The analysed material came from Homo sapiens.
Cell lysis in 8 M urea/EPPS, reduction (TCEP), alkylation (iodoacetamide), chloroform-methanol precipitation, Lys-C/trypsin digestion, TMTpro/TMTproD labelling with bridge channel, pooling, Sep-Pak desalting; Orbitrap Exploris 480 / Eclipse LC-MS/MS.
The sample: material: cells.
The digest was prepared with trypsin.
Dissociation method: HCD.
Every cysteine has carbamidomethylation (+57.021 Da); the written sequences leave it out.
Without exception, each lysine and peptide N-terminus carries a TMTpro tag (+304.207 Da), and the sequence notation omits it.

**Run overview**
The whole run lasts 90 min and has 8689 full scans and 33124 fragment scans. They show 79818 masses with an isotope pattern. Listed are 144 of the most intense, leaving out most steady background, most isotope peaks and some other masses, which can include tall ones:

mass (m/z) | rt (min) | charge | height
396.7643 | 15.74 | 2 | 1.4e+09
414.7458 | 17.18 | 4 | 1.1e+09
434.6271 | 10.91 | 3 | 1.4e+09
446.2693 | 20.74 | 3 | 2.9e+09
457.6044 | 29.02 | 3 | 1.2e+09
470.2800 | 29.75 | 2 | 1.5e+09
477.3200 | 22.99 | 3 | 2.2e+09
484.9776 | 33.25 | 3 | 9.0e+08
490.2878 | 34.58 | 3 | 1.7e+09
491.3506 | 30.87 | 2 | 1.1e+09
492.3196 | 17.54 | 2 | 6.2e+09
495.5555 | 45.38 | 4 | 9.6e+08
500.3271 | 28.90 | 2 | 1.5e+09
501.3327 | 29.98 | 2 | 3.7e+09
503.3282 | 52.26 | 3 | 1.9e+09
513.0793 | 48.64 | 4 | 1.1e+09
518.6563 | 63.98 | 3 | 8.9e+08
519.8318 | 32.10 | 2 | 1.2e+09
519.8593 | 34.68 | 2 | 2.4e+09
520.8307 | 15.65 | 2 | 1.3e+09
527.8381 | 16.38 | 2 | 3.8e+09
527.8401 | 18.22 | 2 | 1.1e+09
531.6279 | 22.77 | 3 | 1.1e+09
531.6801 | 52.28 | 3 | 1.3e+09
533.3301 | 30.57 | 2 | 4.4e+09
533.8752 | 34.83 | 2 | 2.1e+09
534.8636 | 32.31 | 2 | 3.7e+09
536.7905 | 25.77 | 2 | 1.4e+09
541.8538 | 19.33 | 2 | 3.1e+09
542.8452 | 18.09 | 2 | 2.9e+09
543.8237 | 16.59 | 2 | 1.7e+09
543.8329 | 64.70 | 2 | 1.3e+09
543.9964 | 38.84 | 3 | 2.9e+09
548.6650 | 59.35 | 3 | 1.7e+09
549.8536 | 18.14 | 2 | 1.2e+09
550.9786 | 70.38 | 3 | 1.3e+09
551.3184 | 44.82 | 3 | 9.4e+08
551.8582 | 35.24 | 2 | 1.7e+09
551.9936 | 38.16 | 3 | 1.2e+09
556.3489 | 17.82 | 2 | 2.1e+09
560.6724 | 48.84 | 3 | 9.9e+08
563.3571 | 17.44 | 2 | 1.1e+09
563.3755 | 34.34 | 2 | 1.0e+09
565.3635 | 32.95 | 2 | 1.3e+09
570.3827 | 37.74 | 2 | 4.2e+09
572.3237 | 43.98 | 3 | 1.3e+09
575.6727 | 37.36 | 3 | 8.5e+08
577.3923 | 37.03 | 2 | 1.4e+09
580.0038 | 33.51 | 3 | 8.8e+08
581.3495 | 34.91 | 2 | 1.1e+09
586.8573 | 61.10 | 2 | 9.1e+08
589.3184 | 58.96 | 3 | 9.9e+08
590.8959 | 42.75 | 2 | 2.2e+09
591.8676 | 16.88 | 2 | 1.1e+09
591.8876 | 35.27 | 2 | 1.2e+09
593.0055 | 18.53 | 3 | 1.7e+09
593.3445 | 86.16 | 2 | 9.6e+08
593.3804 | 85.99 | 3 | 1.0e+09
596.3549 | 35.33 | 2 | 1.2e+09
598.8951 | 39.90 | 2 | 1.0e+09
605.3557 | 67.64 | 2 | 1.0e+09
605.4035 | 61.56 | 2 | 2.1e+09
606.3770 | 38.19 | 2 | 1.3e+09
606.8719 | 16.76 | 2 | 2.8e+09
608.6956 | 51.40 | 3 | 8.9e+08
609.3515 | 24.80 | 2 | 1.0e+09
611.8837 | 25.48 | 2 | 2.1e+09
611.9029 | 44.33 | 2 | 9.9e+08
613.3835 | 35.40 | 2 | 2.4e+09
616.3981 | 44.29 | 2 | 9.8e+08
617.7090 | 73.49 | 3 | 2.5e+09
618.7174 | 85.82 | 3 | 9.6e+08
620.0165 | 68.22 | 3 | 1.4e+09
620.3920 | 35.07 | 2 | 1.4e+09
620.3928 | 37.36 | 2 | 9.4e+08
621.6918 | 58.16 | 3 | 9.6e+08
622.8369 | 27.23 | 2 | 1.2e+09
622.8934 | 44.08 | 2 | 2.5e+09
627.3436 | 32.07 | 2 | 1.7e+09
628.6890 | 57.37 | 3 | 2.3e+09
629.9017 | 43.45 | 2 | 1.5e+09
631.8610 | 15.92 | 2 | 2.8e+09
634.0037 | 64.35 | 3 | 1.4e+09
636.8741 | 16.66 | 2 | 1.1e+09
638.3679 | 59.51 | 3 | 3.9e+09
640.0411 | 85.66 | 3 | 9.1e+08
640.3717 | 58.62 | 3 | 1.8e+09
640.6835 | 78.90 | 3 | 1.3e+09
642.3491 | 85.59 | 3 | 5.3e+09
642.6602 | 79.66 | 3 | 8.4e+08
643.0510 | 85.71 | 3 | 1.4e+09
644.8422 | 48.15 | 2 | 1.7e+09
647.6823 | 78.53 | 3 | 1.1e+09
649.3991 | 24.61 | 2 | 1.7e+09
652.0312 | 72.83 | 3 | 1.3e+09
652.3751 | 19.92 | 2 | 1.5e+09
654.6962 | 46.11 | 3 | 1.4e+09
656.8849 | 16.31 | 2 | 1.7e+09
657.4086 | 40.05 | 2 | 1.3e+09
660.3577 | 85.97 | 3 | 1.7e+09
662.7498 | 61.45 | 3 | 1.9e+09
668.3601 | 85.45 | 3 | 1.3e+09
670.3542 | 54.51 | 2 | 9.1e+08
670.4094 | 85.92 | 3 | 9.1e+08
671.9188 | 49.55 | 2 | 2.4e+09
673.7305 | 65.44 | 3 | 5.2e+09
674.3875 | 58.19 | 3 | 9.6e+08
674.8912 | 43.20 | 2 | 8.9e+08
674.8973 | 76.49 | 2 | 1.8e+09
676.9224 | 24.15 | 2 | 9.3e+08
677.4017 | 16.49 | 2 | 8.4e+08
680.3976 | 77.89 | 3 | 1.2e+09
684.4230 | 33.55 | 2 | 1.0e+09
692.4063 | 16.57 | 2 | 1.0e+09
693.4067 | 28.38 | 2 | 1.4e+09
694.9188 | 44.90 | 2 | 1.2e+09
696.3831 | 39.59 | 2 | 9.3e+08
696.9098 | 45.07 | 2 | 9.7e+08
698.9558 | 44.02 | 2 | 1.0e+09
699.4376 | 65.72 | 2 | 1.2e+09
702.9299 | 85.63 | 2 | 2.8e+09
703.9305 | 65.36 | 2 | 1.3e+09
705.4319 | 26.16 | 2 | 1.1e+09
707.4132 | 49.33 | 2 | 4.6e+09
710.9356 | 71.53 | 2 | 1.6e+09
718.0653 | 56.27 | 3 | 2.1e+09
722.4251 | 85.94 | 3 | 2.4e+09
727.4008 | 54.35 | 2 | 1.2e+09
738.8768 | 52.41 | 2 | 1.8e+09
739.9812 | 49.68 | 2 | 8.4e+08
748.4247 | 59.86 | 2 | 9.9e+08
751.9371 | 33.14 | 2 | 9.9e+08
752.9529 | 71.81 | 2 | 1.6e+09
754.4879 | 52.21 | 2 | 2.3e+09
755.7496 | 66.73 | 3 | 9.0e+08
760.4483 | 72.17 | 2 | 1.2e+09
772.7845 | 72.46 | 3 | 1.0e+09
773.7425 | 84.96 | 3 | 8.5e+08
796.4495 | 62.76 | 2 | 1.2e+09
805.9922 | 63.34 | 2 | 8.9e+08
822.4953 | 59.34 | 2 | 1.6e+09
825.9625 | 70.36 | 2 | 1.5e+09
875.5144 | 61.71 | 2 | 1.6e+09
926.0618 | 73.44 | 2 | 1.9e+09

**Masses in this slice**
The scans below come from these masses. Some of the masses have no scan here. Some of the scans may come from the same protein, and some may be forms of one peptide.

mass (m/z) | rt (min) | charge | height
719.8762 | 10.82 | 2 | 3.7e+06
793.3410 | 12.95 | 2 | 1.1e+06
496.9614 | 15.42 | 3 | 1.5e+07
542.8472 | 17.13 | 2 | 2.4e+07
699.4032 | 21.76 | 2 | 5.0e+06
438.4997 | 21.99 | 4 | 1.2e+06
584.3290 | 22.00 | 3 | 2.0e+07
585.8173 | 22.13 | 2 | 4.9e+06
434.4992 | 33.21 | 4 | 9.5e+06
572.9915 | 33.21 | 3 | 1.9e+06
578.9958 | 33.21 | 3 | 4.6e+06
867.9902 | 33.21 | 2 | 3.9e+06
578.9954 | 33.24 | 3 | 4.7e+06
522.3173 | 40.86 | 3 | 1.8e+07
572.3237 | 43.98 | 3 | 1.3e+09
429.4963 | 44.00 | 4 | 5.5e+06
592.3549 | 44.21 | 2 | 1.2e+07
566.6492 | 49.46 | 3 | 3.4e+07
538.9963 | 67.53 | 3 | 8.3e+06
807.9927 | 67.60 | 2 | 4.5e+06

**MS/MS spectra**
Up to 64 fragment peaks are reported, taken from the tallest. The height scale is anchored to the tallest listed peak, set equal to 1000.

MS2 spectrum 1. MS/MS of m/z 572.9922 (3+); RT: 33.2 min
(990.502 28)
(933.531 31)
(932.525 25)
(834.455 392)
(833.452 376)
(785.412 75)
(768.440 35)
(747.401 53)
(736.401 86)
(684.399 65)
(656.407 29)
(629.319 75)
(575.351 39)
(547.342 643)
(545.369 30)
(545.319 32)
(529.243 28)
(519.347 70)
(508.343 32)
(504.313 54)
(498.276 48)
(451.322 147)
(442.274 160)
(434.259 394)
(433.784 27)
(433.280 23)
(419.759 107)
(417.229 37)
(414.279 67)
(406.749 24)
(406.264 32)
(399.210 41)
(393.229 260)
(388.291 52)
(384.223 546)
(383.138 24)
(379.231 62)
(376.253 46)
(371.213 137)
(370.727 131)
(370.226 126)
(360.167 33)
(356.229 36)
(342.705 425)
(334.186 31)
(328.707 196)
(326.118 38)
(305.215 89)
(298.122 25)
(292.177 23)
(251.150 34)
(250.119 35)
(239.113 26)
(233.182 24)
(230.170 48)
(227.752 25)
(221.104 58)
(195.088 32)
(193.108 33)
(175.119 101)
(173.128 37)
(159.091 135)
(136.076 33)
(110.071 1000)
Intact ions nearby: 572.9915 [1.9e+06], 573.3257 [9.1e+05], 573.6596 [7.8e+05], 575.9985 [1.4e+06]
Likeliest peptide: EIHTVPD[Dehydrated]MGK
Estimated confidence: 0.85
Lower-ranked matches: other (confidence 0.15)
Labelled peaks:
(990.502 28) = ?
(933.531 31) = ?
(932.525 25) = y6
(834.455 392) = y5 isotope
(833.452 376) = y5
(785.412 75) = ?
(768.440 35) = ?
(747.401 53) = ?
(736.401 86) = y4
(684.399 65) = b3
(656.407 29) = a3
(629.319 75) = ?
(575.351 39) = ?
(547.342 643) = b2
(545.369 30) = ?
(545.319 32) = ?
(529.243 28) = ?
(519.347 70) = a2
(508.343 32) = y2
(504.313 54) = ?
(498.276 48) = ?
(451.322 147) = y1
(442.274 160) = ?
(434.259 394) = b1
(433.784 27) = ?
(433.280 23) = ?
(419.759 107) = ?
(417.229 37) = y5++
(414.279 67) = ?
(406.749 24) = ?
(406.264 32) = a1
(399.210 41) = ?
(393.229 260) = b4++
(388.291 52) = ?
(384.223 546) = b4-H2O++
(383.138 24) = int. PD[Dehydrated]MG
(379.231 62) = ?
(376.253 46) = ?
(371.213 137) = ?
(370.727 131) = ?
(370.226 126) = ?
(360.167 33) = ?
(356.229 36) = ?
(342.705 425) = b3++
(334.186 31) = ?
(328.707 196) = ?
(326.118 38) = int. PD[Dehydrated]M
(305.215 89) = intact tag
(298.122 25) = ?
(292.177 23) = ?
(251.150 34) = int. IH
(250.119 35) = ?
(239.113 26) = int. HT
(233.182 24) = ?
(230.170 48) = ?
(227.752 25) = ?
(221.104 58) = int. HT-H2O
(195.088 32) = ?
(193.108 33) = ?
(175.119 101) = ?
(173.128 37) = ?
(159.091 135) = ?
(136.076 33) = ?
(110.071 1000) = immonium H

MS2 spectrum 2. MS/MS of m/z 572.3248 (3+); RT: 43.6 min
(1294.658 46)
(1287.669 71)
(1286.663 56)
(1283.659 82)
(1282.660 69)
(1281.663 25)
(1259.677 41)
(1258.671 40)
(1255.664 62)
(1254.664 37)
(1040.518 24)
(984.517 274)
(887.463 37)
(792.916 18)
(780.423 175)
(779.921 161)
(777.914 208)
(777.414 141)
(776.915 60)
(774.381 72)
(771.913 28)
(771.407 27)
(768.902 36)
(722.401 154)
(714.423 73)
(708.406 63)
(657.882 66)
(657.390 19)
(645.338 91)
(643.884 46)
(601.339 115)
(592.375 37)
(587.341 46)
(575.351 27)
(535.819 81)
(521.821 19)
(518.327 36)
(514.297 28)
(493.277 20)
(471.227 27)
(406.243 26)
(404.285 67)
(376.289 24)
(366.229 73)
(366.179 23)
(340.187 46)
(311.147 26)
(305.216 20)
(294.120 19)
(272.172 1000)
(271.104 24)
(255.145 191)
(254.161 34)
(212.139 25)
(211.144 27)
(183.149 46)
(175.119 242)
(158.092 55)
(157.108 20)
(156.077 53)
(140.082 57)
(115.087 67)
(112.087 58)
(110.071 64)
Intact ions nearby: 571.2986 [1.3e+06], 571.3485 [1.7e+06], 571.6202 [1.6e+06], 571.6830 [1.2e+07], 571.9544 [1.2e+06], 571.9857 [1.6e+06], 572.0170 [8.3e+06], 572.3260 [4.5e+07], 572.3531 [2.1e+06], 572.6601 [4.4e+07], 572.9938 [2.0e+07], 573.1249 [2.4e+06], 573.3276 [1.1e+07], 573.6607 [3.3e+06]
Likeliest peptide: VNGRPLEMIEPR
Estimated confidence: 0.99
Labelled peaks:
(1294.658 46) = y11-NH3
(1287.669 71) = ?
(1286.663 56) = ?
(1283.659 82) = ?
(1282.660 69) = ?
(1281.663 25) = ?
(1259.677 41) = ?
(1258.671 40) = ?
(1255.664 62) = ?
(1254.664 37) = ?
(1040.518 24) = ?
(984.517 274) = y8
(887.463 37) = y7
(792.916 18) = ?
(780.423 175) = ?
(779.921 161) = ?
(777.914 208) = ?
(777.414 141) = ?
(776.915 60) = ?
(774.381 72) = y6
(771.913 28) = ?
(771.407 27) = ?
(768.902 36) = ?
(722.401 154) = b10++
(714.423 73) = b4-NH3
(708.406 63) = ?
(657.882 66) = b9++
(657.390 19) = ?
(645.338 91) = y5
(643.884 46) = ?
(601.339 115) = b8++
(592.375 37) = ?
(587.341 46) = ?
(575.351 27) = b3
(535.819 81) = b7++
(521.821 19) = ?
(518.327 36) = b2
(514.297 28) = y4
(493.277 20) = ?
(471.227 27) = int. PLEM
(406.243 26) = b5-NH3++
(404.285 67) = b1
(376.289 24) = a1
(366.229 73) = b4++
(366.179 23) = ?
(340.187 46) = int. PLE
(311.147 26) = ?
(305.216 20) = intact tag
(294.120 19) = ?
(272.172 1000) = y2
(271.104 24) = ?
(255.145 191) = y2-NH3
(254.161 34) = y2-H2O
(212.139 25) = ?
(211.144 27) = int. PL
(183.149 46) = int. PL-CO
(175.119 242) = y1
(158.092 55) = y1-NH3
(157.108 20) = y1-H2O
(156.077 53) = ?
(140.082 57) = ?
(115.087 67) = ?
(112.087 58) = immonium R-NH3
(110.071 64) = ?

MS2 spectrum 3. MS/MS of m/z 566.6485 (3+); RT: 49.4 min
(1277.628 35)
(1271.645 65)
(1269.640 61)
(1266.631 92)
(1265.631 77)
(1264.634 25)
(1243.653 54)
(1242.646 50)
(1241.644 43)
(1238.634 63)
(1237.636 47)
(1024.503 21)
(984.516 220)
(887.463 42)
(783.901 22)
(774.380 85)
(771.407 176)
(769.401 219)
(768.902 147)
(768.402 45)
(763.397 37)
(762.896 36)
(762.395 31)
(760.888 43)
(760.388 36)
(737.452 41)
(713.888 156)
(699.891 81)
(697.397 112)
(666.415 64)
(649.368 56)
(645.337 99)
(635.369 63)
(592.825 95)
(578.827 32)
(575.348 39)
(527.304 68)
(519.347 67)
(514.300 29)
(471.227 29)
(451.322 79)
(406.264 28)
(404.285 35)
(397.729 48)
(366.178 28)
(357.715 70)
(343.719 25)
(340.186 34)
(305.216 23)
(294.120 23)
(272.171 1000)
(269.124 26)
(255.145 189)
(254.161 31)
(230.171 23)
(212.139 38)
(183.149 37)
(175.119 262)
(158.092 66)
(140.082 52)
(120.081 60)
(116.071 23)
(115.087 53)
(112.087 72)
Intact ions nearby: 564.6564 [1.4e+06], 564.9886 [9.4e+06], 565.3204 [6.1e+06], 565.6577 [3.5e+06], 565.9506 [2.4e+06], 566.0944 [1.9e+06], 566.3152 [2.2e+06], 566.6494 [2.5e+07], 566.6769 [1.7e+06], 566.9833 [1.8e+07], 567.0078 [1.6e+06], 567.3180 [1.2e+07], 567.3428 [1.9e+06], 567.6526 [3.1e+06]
Relative to scan 2, the neutral mass is about 17.03 Da lighter. Shared peaks include scan 2's b1, y1, y2, y4, y5, y6, y7 and y8. Moved by the same mass, divided by the ion's charge: scan 2's b4++ to 357.715, b7++ to 527.304, b8++ to 592.825, b9++ to 649.368, b10++ to 713.888.
Likeliest peptide: VN[Ammonia-loss]GRPLEMIEPR
Estimated confidence: 0.60
Lower-ranked matches: other (confidence 0.40)
Labelled peaks:
(1277.628 35) = y11-NH3
(1271.645 65) = ?
(1269.640 61) = ?
(1266.631 92) = ?
(1265.631 77) = ?
(1264.634 25) = ?
(1243.653 54) = ?
(1242.646 50) = ?
(1241.644 43) = ?
(1238.634 63) = ?
(1237.636 47) = ?
(1024.503 21) = ?
(984.516 220) = y8
(887.463 42) = y7
(783.901 22) = ?
(774.380 85) = y6
(771.407 176) = ?
(769.401 219) = ?
(768.902 147) = ?
(768.402 45) = ?
(763.397 37) = ?
(762.896 36) = ?
(762.395 31) = ?
(760.888 43) = ?
(760.388 36) = ?
(737.452 41) = ?
(713.888 156) = b10++
(699.891 81) = ?
(697.397 112) = b4-NH3
(666.415 64) = ?
(649.368 56) = b9++
(645.337 99) = y5
(635.369 63) = ?
(592.825 95) = b8++
(578.827 32) = ?
(575.348 39) = ?
(527.304 68) = b7++
(519.347 67) = ?
(514.300 29) = y4
(471.227 29) = int. PLEM
(451.322 79) = ?
(406.264 28) = ?
(404.285 35) = b1
(397.729 48) = b5-NH3++
(366.178 28) = ?
(357.715 70) = b4++
(343.719 25) = ?
(340.186 34) = int. PLE
(305.216 23) = intact tag
(294.120 23) = ?
(272.171 1000) = y2
(269.124 26) = ?
(255.145 189) = y2-NH3
(254.161 31) = y2-H2O
(230.171 23) = ?
(212.139 38) = ?
(183.149 37) = ?
(175.119 262) = y1
(158.092 66) = y1-NH3
(140.082 52) = ?
(120.081 60) = ?
(116.071 23) = ?
(115.087 53) = ?
(112.087 72) = immonium R-NH3

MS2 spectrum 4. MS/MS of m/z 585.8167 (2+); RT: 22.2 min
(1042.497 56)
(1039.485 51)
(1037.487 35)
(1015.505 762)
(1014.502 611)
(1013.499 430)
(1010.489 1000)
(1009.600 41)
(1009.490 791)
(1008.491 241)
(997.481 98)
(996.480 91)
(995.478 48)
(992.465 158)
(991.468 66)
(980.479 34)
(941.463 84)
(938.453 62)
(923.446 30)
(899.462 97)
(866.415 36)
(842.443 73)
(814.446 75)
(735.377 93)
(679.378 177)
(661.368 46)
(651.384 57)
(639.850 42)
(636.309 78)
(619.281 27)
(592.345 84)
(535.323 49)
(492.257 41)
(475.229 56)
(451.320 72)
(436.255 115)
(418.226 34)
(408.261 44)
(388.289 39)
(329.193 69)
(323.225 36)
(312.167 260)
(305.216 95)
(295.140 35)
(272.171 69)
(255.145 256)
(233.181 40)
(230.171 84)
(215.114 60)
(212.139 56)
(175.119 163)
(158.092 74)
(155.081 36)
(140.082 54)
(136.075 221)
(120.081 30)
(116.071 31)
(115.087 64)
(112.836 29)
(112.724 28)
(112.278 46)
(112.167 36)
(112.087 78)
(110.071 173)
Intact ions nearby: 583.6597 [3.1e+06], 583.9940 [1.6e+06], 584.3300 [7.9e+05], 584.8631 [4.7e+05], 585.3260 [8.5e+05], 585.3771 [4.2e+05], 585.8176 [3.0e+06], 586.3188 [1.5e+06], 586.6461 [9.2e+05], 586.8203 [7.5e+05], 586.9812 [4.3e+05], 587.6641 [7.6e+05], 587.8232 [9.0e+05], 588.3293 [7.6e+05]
Likeliest peptide: MVGSYGPR
Estimated confidence: 0.99
Labelled peaks:
(1042.497 56) = ?
(1039.485 51) = ?
(1037.487 35) = ?
(1015.505 762) = ?
(1014.502 611) = ?
(1013.499 430) = ?
(1010.489 1000) = ?
(1009.600 41) = ?
(1009.490 791) = ?
(1008.491 241) = ?
(997.481 98) = ?
(996.480 91) = ?
(995.478 48) = ?
(992.465 158) = ?
(991.468 66) = ?
(980.479 34) = ?
(941.463 84) = ?
(938.453 62) = ?
(923.446 30) = ?
(899.462 97) = b6
(866.415 36) = ?
(842.443 73) = b5
(814.446 75) = a5
(735.377 93) = y7
(679.378 177) = b4
(661.368 46) = b4-H2O
(651.384 57) = a4
(639.850 42) = ?
(636.309 78) = y6
(619.281 27) = y6-NH3
(592.345 84) = b3
(535.323 49) = b2
(492.257 41) = y4
(475.229 56) = y4-NH3
(451.320 72) = ?
(436.255 115) = b1
(418.226 34) = ?
(408.261 44) = a1
(388.289 39) = ?
(329.193 69) = y3
(323.225 36) = ?
(312.167 260) = y3-NH3
(305.216 95) = intact tag
(295.140 35) = ?
(272.171 69) = y2
(255.145 256) = y2-NH3
(233.181 40) = ?
(230.171 84) = ?
(215.114 60) = ?
(212.139 56) = ?
(175.119 163) = y1
(158.092 74) = y1-NH3
(155.081 36) = ?
(140.082 54) = ?
(136.075 221) = immonium Y
(120.081 30) = ?
(116.071 31) = ?
(115.087 64) = ?
(112.836 29) = ?
(112.724 28) = ?
(112.278 46) = ?
(112.167 36) = ?
(112.087 78) = immonium R-NH3
(110.071 173) = ?

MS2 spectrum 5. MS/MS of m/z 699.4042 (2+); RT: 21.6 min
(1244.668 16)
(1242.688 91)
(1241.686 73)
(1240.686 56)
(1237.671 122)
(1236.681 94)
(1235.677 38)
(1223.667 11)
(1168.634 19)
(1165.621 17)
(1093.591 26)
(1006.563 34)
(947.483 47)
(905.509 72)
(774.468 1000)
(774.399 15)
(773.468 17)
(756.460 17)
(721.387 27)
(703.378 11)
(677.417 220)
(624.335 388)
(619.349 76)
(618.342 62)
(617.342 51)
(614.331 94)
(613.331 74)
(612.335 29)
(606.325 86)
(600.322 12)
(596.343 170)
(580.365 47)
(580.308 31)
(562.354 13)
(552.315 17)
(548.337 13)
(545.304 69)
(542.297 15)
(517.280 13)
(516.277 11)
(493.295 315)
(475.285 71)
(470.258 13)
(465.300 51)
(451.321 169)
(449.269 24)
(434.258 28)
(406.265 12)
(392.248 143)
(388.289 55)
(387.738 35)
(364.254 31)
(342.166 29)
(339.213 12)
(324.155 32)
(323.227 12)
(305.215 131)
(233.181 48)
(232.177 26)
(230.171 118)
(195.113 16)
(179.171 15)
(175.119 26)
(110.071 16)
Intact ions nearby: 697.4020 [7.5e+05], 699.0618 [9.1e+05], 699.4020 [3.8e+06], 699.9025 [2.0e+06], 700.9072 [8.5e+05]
Likeliest peptide: STMPPEK
Estimated confidence: 0.99
Labelled peaks:
(1244.668 16) = ?
(1242.688 91) = ?
(1241.686 73) = ?
(1240.686 56) = ?
(1237.671 122) = ?
(1236.681 94) = ?
(1235.677 38) = ?
(1223.667 11) = ?
(1168.634 19) = ?
(1165.621 17) = ?
(1093.591 26) = ?
(1006.563 34) = y6
(947.483 47) = b6
(905.509 72) = y5
(774.468 1000) = y4
(774.399 15) = ?
(773.468 17) = ?
(756.460 17) = y4-H2O
(721.387 27) = b4
(703.378 11) = b4-H2O
(677.417 220) = y3
(624.335 388) = b3
(619.349 76) = ?
(618.342 62) = ?
(617.342 51) = ?
(614.331 94) = ?
(613.331 74) = ?
(612.335 29) = ?
(606.325 86) = b3-H2O
(600.322 12) = ?
(596.343 170) = a3
(580.365 47) = y2
(580.308 31) = ?
(562.354 13) = y2-H2O
(552.315 17) = ?
(548.337 13) = ?
(545.304 69) = ?
(542.297 15) = ?
(517.280 13) = ?
(516.277 11) = ?
(493.295 315) = b2
(475.285 71) = b2-H2O
(470.258 13) = ?
(465.300 51) = a2
(451.321 169) = y1
(449.269 24) = ?
(434.258 28) = ?
(406.265 12) = ?
(392.248 143) = b1
(388.289 55) = ?
(387.738 35) = y4++
(364.254 31) = a1
(342.166 29) = ?
(339.213 12) = ?
(324.155 32) = int. PPE
(323.227 12) = ?
(305.215 131) = intact tag
(233.181 48) = ?
(232.177 26) = ?
(230.171 118) = ?
(195.113 16) = int. PP
(179.171 15) = ?
(175.119 26) = ?
(110.071 16) = ?

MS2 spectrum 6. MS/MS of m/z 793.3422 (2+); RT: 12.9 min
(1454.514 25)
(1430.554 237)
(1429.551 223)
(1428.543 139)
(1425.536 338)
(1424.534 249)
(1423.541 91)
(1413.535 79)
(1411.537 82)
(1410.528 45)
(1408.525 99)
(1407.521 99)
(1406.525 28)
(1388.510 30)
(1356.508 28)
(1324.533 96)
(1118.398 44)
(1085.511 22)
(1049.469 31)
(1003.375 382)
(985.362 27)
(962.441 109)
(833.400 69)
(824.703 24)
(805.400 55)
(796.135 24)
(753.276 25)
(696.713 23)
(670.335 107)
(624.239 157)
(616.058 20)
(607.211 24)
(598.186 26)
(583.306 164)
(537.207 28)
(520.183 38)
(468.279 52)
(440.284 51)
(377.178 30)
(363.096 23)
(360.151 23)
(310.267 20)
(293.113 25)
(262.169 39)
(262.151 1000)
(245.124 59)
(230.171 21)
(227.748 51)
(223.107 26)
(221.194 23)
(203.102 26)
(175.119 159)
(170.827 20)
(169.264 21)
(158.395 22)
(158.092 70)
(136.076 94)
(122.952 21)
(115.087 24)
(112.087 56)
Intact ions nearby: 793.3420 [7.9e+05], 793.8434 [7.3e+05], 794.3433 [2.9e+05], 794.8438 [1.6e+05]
Likeliest peptide: YDSYESCDSR
Estimated confidence: 0.99
Labelled peaks:
(1454.514 25) = ?
(1430.554 237) = ?
(1429.551 223) = ?
(1428.543 139) = ?
(1425.536 338) = ?
(1424.534 249) = ?
(1423.541 91) = ?
(1413.535 79) = ?
(1411.537 82) = ?
(1410.528 45) = ?
(1408.525 99) = ?
(1407.521 99) = ?
(1406.525 28) = ?
(1388.510 30) = ?
(1356.508 28) = ?
(1324.533 96) = b8
(1118.398 44) = y9
(1085.511 22) = ?
(1049.469 31) = b6
(1003.375 382) = y8
(985.362 27) = y8-H2O
(962.441 109) = b5
(833.400 69) = b4
(824.703 24) = ?
(805.400 55) = a4
(796.135 24) = ?
(753.276 25) = y6
(696.713 23) = ?
(670.335 107) = b3
(624.239 157) = y5
(616.058 20) = ?
(607.211 24) = y5-NH3
(598.186 26) = ?
(583.306 164) = b2
(537.207 28) = y4
(520.183 38) = y4-NH3
(468.279 52) = b1
(440.284 51) = a1
(377.178 30) = y3
(363.096 23) = int. SCD
(360.151 23) = y3-NH3
(310.267 20) = ?
(293.113 25) = int. YE
(262.169 39) = ?
(262.151 1000) = y2
(245.124 59) = y2-NH3
(230.171 21) = ?
(227.748 51) = ?
(223.107 26) = ?
(221.194 23) = ?
(203.102 26) = ?
(175.119 159) = y1
(170.827 20) = ?
(169.264 21) = ?
(158.395 22) = ?
(158.092 70) = y1-NH3
(136.076 94) = immonium Y
(122.952 21) = ?
(115.087 24) = ?
(112.087 56) = immonium R-NH3

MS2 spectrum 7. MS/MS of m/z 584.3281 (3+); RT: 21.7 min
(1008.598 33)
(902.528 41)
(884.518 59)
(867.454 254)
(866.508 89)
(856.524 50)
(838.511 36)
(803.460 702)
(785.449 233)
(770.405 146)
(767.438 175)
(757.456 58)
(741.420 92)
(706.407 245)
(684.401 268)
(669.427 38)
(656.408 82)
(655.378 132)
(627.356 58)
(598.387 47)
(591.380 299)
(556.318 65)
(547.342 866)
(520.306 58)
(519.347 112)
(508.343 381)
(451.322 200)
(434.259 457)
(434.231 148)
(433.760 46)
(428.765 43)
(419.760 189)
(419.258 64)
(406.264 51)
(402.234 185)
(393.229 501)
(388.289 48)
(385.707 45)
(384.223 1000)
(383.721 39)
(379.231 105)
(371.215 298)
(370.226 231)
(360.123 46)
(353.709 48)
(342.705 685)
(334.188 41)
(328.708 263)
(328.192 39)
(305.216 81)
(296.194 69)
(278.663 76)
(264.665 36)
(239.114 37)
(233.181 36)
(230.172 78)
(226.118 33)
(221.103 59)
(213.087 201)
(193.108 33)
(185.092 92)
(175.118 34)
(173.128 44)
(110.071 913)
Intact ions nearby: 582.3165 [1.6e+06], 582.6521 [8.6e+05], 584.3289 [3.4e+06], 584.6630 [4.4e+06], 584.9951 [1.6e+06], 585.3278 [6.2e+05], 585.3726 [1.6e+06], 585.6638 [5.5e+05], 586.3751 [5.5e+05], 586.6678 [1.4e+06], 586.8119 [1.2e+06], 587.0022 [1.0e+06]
Compared with scan 1, the neutral mass is about 34.01 Da heavier. The peaks in common include that scan's b1, b2, b3, b3++, b4++, y1 and y2. Shifted by that mass, divided by the ion's charge: scan 1's y4 to 770.405, y5 to 867.454, y5++ to 434.231.
Likeliest peptide: EIHTVPDM[Oxidation]GK
Estimated confidence: 0.99
Labelled peaks:
(1008.598 33) = ?
(902.528 41) = y6-CH4SO
(884.518 59) = b5
(867.454 254) = y5
(866.508 89) = b5-H2O
(856.524 50) = a5
(838.511 36) = ?
(803.460 702) = y5-CH4SO
(785.449 233) = b4
(770.405 146) = y4
(767.438 175) = b4-H2O
(757.456 58) = a4
(741.420 92) = ?
(706.407 245) = y4-CH4SO
(684.401 268) = b3
(669.427 38) = ?
(656.408 82) = a3
(655.378 132) = y3
(627.356 58) = ?
(598.387 47) = ?
(591.380 299) = y3-CH4SO
(556.318 65) = ?
(547.342 866) = b2
(520.306 58) = ?
(519.347 112) = a2
(508.343 381) = y2
(451.322 200) = y1
(434.259 457) = b1
(434.231 148) = y5++
(433.760 46) = b5-H2O++
(428.765 43) = ?
(419.760 189) = ?
(419.258 64) = ?
(406.264 51) = a1
(402.234 185) = y5-CH4SO++
(393.229 501) = b4++
(388.289 48) = ?
(385.707 45) = y4++
(384.223 1000) = b4-H2O++
(383.721 39) = ?
(379.231 105) = ?
(371.215 298) = ?
(370.226 231) = ?
(360.123 46) = int. PDM[Oxidation]
(353.709 48) = y4-CH4SO++
(342.705 685) = b3++
(334.188 41) = ?
(328.708 263) = ?
(328.192 39) = y3++
(305.216 81) = intact tag
(296.194 69) = y3-CH4SO++
(278.663 76) = ?
(264.665 36) = ?
(239.114 37) = int. HT
(233.181 36) = ?
(230.172 78) = ?
(226.118 33) = ?
(221.103 59) = int. HT-H2O
(213.087 201) = int. PD
(193.108 33) = ?
(185.092 92) = int. PD-CO
(175.118 34) = ?
(173.128 44) = ?
(110.071 913) = immonium H

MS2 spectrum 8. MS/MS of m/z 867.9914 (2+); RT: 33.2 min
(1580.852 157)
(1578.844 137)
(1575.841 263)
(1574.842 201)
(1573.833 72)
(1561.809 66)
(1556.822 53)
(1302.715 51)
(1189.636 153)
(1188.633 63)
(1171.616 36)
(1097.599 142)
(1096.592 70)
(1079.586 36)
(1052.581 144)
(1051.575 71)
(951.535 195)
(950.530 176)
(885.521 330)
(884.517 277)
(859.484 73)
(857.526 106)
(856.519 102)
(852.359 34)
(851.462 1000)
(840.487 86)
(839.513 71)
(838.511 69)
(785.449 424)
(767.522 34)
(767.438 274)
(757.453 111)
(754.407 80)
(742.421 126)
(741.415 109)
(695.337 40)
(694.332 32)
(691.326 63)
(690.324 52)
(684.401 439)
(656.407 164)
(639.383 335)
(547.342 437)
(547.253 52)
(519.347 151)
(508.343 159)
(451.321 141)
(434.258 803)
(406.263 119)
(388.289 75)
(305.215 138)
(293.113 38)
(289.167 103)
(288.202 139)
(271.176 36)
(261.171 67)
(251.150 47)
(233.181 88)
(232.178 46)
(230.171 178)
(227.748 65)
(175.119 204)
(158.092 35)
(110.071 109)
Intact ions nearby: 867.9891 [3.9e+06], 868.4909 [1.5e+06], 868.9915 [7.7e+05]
Against scan 7, the neutral mass is about 15.99 Da lighter. Shared peaks include that scan's b1, b2, b3, b4, b5, y1 and y2. Moved by the same mass: that scan's y3 to 639.383, y4 to 754.407, y5 to 851.462.
Likeliest peptide: EIHTVPDMGK
Estimated confidence: 0.99
Labelled peaks:
(1580.852 157) = ?
(1578.844 137) = ?
(1575.841 263) = ?
(1574.842 201) = ?
(1573.833 72) = ?
(1561.809 66) = ?
(1556.822 53) = ?
(1302.715 51) = ?
(1189.636 153) = ?
(1188.633 63) = y8
(1171.616 36) = y8-NH3
(1097.599 142) = ?
(1096.592 70) = b7
(1079.586 36) = ?
(1052.581 144) = ?
(1051.575 71) = y7
(951.535 195) = y6 isotope
(950.530 176) = y6
(885.521 330) = ?
(884.517 277) = b5
(859.484 73) = p-NH3++
(857.526 106) = a5 isotope
(856.519 102) = a5
(852.359 34) = ?
(851.462 1000) = y5
(840.487 86) = ?
(839.513 71) = ?
(838.511 69) = ?
(785.449 424) = b4
(767.522 34) = ?
(767.438 274) = b4-H2O
(757.453 111) = a4
(754.407 80) = y4
(742.421 126) = ?
(741.415 109) = ?
(695.337 40) = ?
(694.332 32) = ?
(691.326 63) = ?
(690.324 52) = ?
(684.401 439) = b3
(656.407 164) = a3
(639.383 335) = y3
(547.342 437) = b2
(547.253 52) = ?
(519.347 151) = a2
(508.343 159) = y2
(451.321 141) = y1
(434.258 803) = b1
(406.263 119) = a1
(388.289 75) = ?
(305.215 138) = intact tag
(293.113 38) = ?
(289.167 103) = ?
(288.202 139) = ?
(271.176 36) = ?
(261.171 67) = ?
(251.150 47) = int. IH
(233.181 88) = ?
(232.178 46) = ?
(230.171 178) = ?
(227.748 65) = ?
(175.119 204) = ?
(158.092 35) = ?
(110.071 109) = immonium H

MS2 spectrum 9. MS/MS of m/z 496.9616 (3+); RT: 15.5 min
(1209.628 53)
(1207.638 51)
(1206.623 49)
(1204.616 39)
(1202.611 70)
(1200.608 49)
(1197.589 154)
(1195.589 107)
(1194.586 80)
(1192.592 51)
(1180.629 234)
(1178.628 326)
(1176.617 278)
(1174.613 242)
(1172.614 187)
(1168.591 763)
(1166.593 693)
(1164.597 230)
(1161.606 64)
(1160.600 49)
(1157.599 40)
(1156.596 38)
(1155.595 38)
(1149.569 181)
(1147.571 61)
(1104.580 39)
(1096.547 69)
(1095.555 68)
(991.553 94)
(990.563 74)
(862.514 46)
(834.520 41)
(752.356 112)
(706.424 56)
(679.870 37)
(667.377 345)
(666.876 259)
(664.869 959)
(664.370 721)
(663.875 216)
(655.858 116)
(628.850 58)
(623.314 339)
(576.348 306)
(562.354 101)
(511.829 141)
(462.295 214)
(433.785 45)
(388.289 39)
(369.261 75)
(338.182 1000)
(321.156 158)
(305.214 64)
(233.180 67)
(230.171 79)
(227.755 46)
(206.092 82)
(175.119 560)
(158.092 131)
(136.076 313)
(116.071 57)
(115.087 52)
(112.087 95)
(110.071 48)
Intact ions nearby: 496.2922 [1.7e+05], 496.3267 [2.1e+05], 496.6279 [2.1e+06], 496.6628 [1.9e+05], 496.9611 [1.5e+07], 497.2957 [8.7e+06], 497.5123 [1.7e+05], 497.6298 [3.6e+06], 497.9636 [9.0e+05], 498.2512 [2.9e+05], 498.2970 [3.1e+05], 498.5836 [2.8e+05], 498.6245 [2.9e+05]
Likeliest peptide: KEGVEYR
Estimated confidence: 0.99
Labelled peaks:
(1209.628 53) = ?
(1207.638 51) = ?
(1206.623 49) = ?
(1204.616 39) = ?
(1202.611 70) = ?
(1200.608 49) = ?
(1197.589 154) = ?
(1195.589 107) = ?
(1194.586 80) = ?
(1192.592 51) = ?
(1180.629 234) = ?
(1178.628 326) = ?
(1176.617 278) = ?
(1174.613 242) = ?
(1172.614 187) = ?
(1168.591 763) = ?
(1166.593 693) = ?
(1164.597 230) = ?
(1161.606 64) = ?
(1160.600 49) = ?
(1157.599 40) = ?
(1156.596 38) = ?
(1155.595 38) = ?
(1149.569 181) = ?
(1147.571 61) = ?
(1104.580 39) = ?
(1096.547 69) = ?
(1095.555 68) = ?
(991.553 94) = ?
(990.563 74) = ?
(862.514 46) = ?
(834.520 41) = ?
(752.356 112) = y6
(706.424 56) = ?
(679.870 37) = ?
(667.377 345) = ?
(666.876 259) = ?
(664.869 959) = ?
(664.370 721) = ?
(663.875 216) = ?
(655.858 116) = ?
(628.850 58) = ?
(623.314 339) = y5
(576.348 306) = b5++
(562.354 101) = ?
(511.829 141) = b4++
(462.295 214) = b3++
(433.785 45) = b2++
(388.289 39) = ?
(369.261 75) = b1++
(338.182 1000) = y2
(321.156 158) = y2-NH3
(305.214 64) = intact tag
(233.180 67) = ?
(230.171 79) = ?
(227.755 46) = ?
(206.092 82) = ?
(175.119 560) = y1
(158.092 131) = y1-NH3
(136.076 313) = immonium Y
(116.071 57) = ?
(115.087 52) = ?
(112.087 95) = immonium R-NH3
(110.071 48) = ?

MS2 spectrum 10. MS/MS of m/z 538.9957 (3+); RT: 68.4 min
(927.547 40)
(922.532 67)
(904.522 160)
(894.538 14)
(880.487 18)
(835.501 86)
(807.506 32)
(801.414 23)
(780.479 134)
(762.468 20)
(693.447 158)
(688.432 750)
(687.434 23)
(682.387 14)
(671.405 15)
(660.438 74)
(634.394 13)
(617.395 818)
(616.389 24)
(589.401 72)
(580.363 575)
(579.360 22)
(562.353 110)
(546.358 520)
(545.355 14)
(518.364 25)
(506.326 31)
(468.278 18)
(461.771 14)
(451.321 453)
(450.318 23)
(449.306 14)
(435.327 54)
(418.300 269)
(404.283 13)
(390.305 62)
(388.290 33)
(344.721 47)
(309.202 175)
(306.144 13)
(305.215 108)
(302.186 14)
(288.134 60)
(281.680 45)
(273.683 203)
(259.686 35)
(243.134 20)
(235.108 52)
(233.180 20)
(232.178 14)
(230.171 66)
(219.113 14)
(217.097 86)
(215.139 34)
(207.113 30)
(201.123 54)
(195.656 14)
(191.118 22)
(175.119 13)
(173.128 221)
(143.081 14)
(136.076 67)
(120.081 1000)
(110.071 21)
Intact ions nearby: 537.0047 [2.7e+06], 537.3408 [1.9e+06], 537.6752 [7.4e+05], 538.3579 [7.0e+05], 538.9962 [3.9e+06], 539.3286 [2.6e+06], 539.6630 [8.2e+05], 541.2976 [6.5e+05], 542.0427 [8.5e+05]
Likeliest peptide: LQAAFSLEK
Estimated confidence: 0.99
Labelled peaks:
(927.547 40) = y5
(922.532 67) = b6
(904.522 160) = b6-H2O
(894.538 14) = a6
(880.487 18) = ?
(835.501 86) = b5
(807.506 32) = a5
(801.414 23) = ?
(780.479 134) = y4
(762.468 20) = y4-H2O
(693.447 158) = y3
(688.432 750) = b4
(687.434 23) = ?
(682.387 14) = ?
(671.405 15) = b4-NH3
(660.438 74) = a4
(634.394 13) = ?
(617.395 818) = b3
(616.389 24) = ?
(589.401 72) = a3
(580.363 575) = y2
(579.360 22) = ?
(562.353 110) = y2-H2O
(546.358 520) = b2
(545.355 14) = ?
(518.364 25) = a2
(506.326 31) = ?
(468.278 18) = ?
(461.771 14) = ?
(451.321 453) = y1
(450.318 23) = ?
(449.306 14) = ?
(435.327 54) = ?
(418.300 269) = b1
(404.283 13) = ?
(390.305 62) = a1
(388.290 33) = ?
(344.721 47) = ?
(309.202 175) = ?
(306.144 13) = int. AFS
(305.215 108) = intact tag
(302.186 14) = ?
(288.134 60) = int. AFS-H2O
(281.680 45) = y2-H2O++
(273.683 203) = ?
(259.686 35) = ?
(243.134 20) = int. LE
(235.108 52) = int. FS
(233.180 20) = ?
(232.178 14) = ?
(230.171 66) = ?
(219.113 14) = int. AF
(217.097 86) = int. FS-H2O
(215.139 34) = int. LE-CO
(207.113 30) = int. FS-CO
(201.123 54) = int. SL
(195.656 14) = ?
(191.118 22) = int. AF-CO
(175.119 13) = ?
(173.128 221) = int. SL-CO
(143.081 14) = int. AA
(136.076 67) = ?
(120.081 1000) = immonium F
(110.071 21) = ?

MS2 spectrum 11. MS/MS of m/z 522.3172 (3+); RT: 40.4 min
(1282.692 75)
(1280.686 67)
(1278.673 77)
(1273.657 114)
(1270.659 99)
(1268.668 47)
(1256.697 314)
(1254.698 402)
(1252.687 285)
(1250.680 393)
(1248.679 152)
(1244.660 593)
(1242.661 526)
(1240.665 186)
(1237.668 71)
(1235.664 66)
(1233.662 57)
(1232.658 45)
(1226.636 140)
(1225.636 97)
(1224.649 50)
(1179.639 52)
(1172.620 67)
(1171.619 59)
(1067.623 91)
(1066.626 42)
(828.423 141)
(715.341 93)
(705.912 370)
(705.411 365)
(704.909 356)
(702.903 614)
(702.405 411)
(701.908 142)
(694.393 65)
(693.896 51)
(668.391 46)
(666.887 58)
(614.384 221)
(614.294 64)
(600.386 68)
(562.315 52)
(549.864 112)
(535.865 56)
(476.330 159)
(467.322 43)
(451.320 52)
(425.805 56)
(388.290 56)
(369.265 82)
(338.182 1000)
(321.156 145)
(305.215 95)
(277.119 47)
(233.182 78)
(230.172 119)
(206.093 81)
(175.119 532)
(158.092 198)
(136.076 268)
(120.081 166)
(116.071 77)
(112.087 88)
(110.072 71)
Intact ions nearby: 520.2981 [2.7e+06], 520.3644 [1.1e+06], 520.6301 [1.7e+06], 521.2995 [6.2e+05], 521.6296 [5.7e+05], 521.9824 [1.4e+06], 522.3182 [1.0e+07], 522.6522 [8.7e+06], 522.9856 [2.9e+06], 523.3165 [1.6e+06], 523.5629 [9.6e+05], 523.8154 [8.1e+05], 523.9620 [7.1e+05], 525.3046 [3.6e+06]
Likeliest peptide: KLTFEYR
Estimated confidence: 0.99
Labelled peaks:
(1282.692 75) = ?
(1280.686 67) = ?
(1278.673 77) = ?
(1273.657 114) = ?
(1270.659 99) = ?
(1268.668 47) = ?
(1256.697 314) = ?
(1254.698 402) = ?
(1252.687 285) = ?
(1250.680 393) = ?
(1248.679 152) = ?
(1244.660 593) = ?
(1242.661 526) = ?
(1240.665 186) = ?
(1237.668 71) = ?
(1235.664 66) = ?
(1233.662 57) = ?
(1232.658 45) = ?
(1226.636 140) = ?
(1225.636 97) = ?
(1224.649 50) = ?
(1179.639 52) = ?
(1172.620 67) = ?
(1171.619 59) = ?
(1067.623 91) = ?
(1066.626 42) = ?
(828.423 141) = y6
(715.341 93) = y5
(705.912 370) = ?
(705.411 365) = ?
(704.909 356) = ?
(702.903 614) = ?
(702.405 411) = ?
(701.908 142) = ?
(694.393 65) = ?
(693.896 51) = ?
(668.391 46) = ?
(666.887 58) = ?
(614.384 221) = b5++
(614.294 64) = y4
(600.386 68) = ?
(562.315 52) = ?
(549.864 112) = b4++
(535.865 56) = ?
(476.330 159) = b3++
(467.322 43) = b3-H2O++
(451.320 52) = ?
(425.805 56) = b2++
(388.290 56) = ?
(369.265 82) = b1++
(338.182 1000) = y2
(321.156 145) = y2-NH3
(305.215 95) = intact tag
(277.119 47) = ?
(233.182 78) = ?
(230.172 119) = ?
(206.093 81) = ?
(175.119 532) = y1
(158.092 198) = y1-NH3
(136.076 268) = immonium Y
(120.081 166) = immonium F
(116.071 77) = ?
(112.087 88) = immonium R-NH3
(110.072 71) = ?

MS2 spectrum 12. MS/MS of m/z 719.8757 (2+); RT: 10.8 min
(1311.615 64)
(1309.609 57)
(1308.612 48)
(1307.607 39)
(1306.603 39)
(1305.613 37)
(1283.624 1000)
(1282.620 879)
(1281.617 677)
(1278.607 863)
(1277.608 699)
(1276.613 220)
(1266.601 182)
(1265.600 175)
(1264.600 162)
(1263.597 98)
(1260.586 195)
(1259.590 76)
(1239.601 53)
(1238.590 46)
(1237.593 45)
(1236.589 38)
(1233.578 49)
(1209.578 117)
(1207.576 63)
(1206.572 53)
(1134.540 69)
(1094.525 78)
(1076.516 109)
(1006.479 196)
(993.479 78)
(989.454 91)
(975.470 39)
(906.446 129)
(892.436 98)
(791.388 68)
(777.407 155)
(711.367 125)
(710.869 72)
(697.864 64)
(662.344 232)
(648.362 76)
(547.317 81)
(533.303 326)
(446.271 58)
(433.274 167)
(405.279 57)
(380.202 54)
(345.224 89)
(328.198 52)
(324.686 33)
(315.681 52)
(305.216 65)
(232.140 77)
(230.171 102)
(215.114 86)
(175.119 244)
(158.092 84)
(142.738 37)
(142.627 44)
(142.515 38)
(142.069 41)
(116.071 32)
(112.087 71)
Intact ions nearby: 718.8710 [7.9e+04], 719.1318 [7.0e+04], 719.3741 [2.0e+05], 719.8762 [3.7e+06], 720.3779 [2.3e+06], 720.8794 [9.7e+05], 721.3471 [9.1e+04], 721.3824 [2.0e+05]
Likeliest peptide: QNTEESTIGR
Estimated confidence: 0.99
Labelled peaks:
(1311.615 64) = ?
(1309.609 57) = ?
(1308.612 48) = ?
(1307.607 39) = ?
(1306.603 39) = ?
(1305.613 37) = ?
(1283.624 1000) = ?
(1282.620 879) = ?
(1281.617 677) = ?
(1278.607 863) = ?
(1277.608 699) = ?
(1276.613 220) = ?
(1266.601 182) = ?
(1265.600 175) = ?
(1264.600 162) = ?
(1263.597 98) = ?
(1260.586 195) = ?
(1259.590 76) = ?
(1239.601 53) = ?
(1238.590 46) = ?
(1237.593 45) = ?
(1236.589 38) = ?
(1233.578 49) = ?
(1209.578 117) = ?
(1207.576 63) = ?
(1206.572 53) = ?
(1134.540 69) = ?
(1094.525 78) = b7
(1076.516 109) = b7-H2O
(1006.479 196) = y9
(993.479 78) = b6
(989.454 91) = y9-NH3
(975.470 39) = b6-H2O
(906.446 129) = b5
(892.436 98) = y8
(791.388 68) = y7
(777.407 155) = b4
(711.367 125) = p-NH3++
(710.869 72) = p-H2O++
(697.864 64) = ?
(662.344 232) = y6
(648.362 76) = b3
(547.317 81) = b2
(533.303 326) = y5
(446.271 58) = y4
(433.274 167) = b1
(405.279 57) = a1
(380.202 54) = ?
(345.224 89) = y3
(328.198 52) = y3-NH3
(324.686 33) = ?
(315.681 52) = ?
(305.216 65) = intact tag
(232.140 77) = y2
(230.171 102) = ?
(215.114 86) = y2-NH3
(175.119 244) = y1
(158.092 84) = y1-NH3
(142.738 37) = ?
(142.627 44) = ?
(142.515 38) = ?
(142.069 41) = ?
(116.071 32) = ?
(112.087 71) = immonium R-NH3

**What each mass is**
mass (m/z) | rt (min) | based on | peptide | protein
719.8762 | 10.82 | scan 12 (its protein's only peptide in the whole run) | QNTEESTIGR | SLC39A10 (rests on one peptide)
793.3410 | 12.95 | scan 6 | YDSYESCDSR | AKAP8L
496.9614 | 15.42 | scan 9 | KEGVEYR | ARHGDIA
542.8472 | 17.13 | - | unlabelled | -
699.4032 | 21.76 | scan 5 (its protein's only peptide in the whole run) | STMPPEK | CDC40 (rests on one peptide)
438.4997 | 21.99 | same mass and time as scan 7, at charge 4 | EIHTVPDM[Oxidation]GK | PTPA
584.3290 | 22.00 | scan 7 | EIHTVPDM[Oxidation]GK | PTPA
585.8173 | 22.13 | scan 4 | MVGSYGPR | ARHGDIA (or a close relative)
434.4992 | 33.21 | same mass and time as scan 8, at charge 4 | EIHTVPDMGK | PTPA
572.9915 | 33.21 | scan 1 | EIHTVPD[Dehydrated]MGK | PTPA
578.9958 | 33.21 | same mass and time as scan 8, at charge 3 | EIHTVPDMGK | PTPA
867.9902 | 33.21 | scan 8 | EIHTVPDMGK | PTPA
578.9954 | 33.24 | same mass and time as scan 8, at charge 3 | EIHTVPDMGK | PTPA
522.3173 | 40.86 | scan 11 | KLTFEYR | PTPA
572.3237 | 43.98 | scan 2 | VNGRPLEMIEPR | RPS16
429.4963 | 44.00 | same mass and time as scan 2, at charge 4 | VNGRPLEMIEPR | RPS16
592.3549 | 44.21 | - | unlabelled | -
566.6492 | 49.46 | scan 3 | VN[Ammonia-loss]GRPLEMIEPR (uncertain) | RPS16, if the peptide is right
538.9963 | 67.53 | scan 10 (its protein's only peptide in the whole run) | LQAAFSLEK | COMMD10 (rests on one peptide)
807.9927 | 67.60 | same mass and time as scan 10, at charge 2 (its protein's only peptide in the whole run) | LQAAFSLEK | COMMD10 (rests on one peptide)

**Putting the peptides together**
- Scans 1, 7, 8 and 11: 2 peptides of Serine/threonine-protein phosphatase 2A activator (PTPA, Q15257). These scans cover residues 29-38 and 63-69 of its 358 residues.
- Scans 4 and 9: 2 peptides of Rho GDP-dissociation inhibitor 1 (ARHGDIA, P52565). These scans cover residues 105-111 and 145-152 of its 204 residues. 1 of the peptides could also come from a close relative.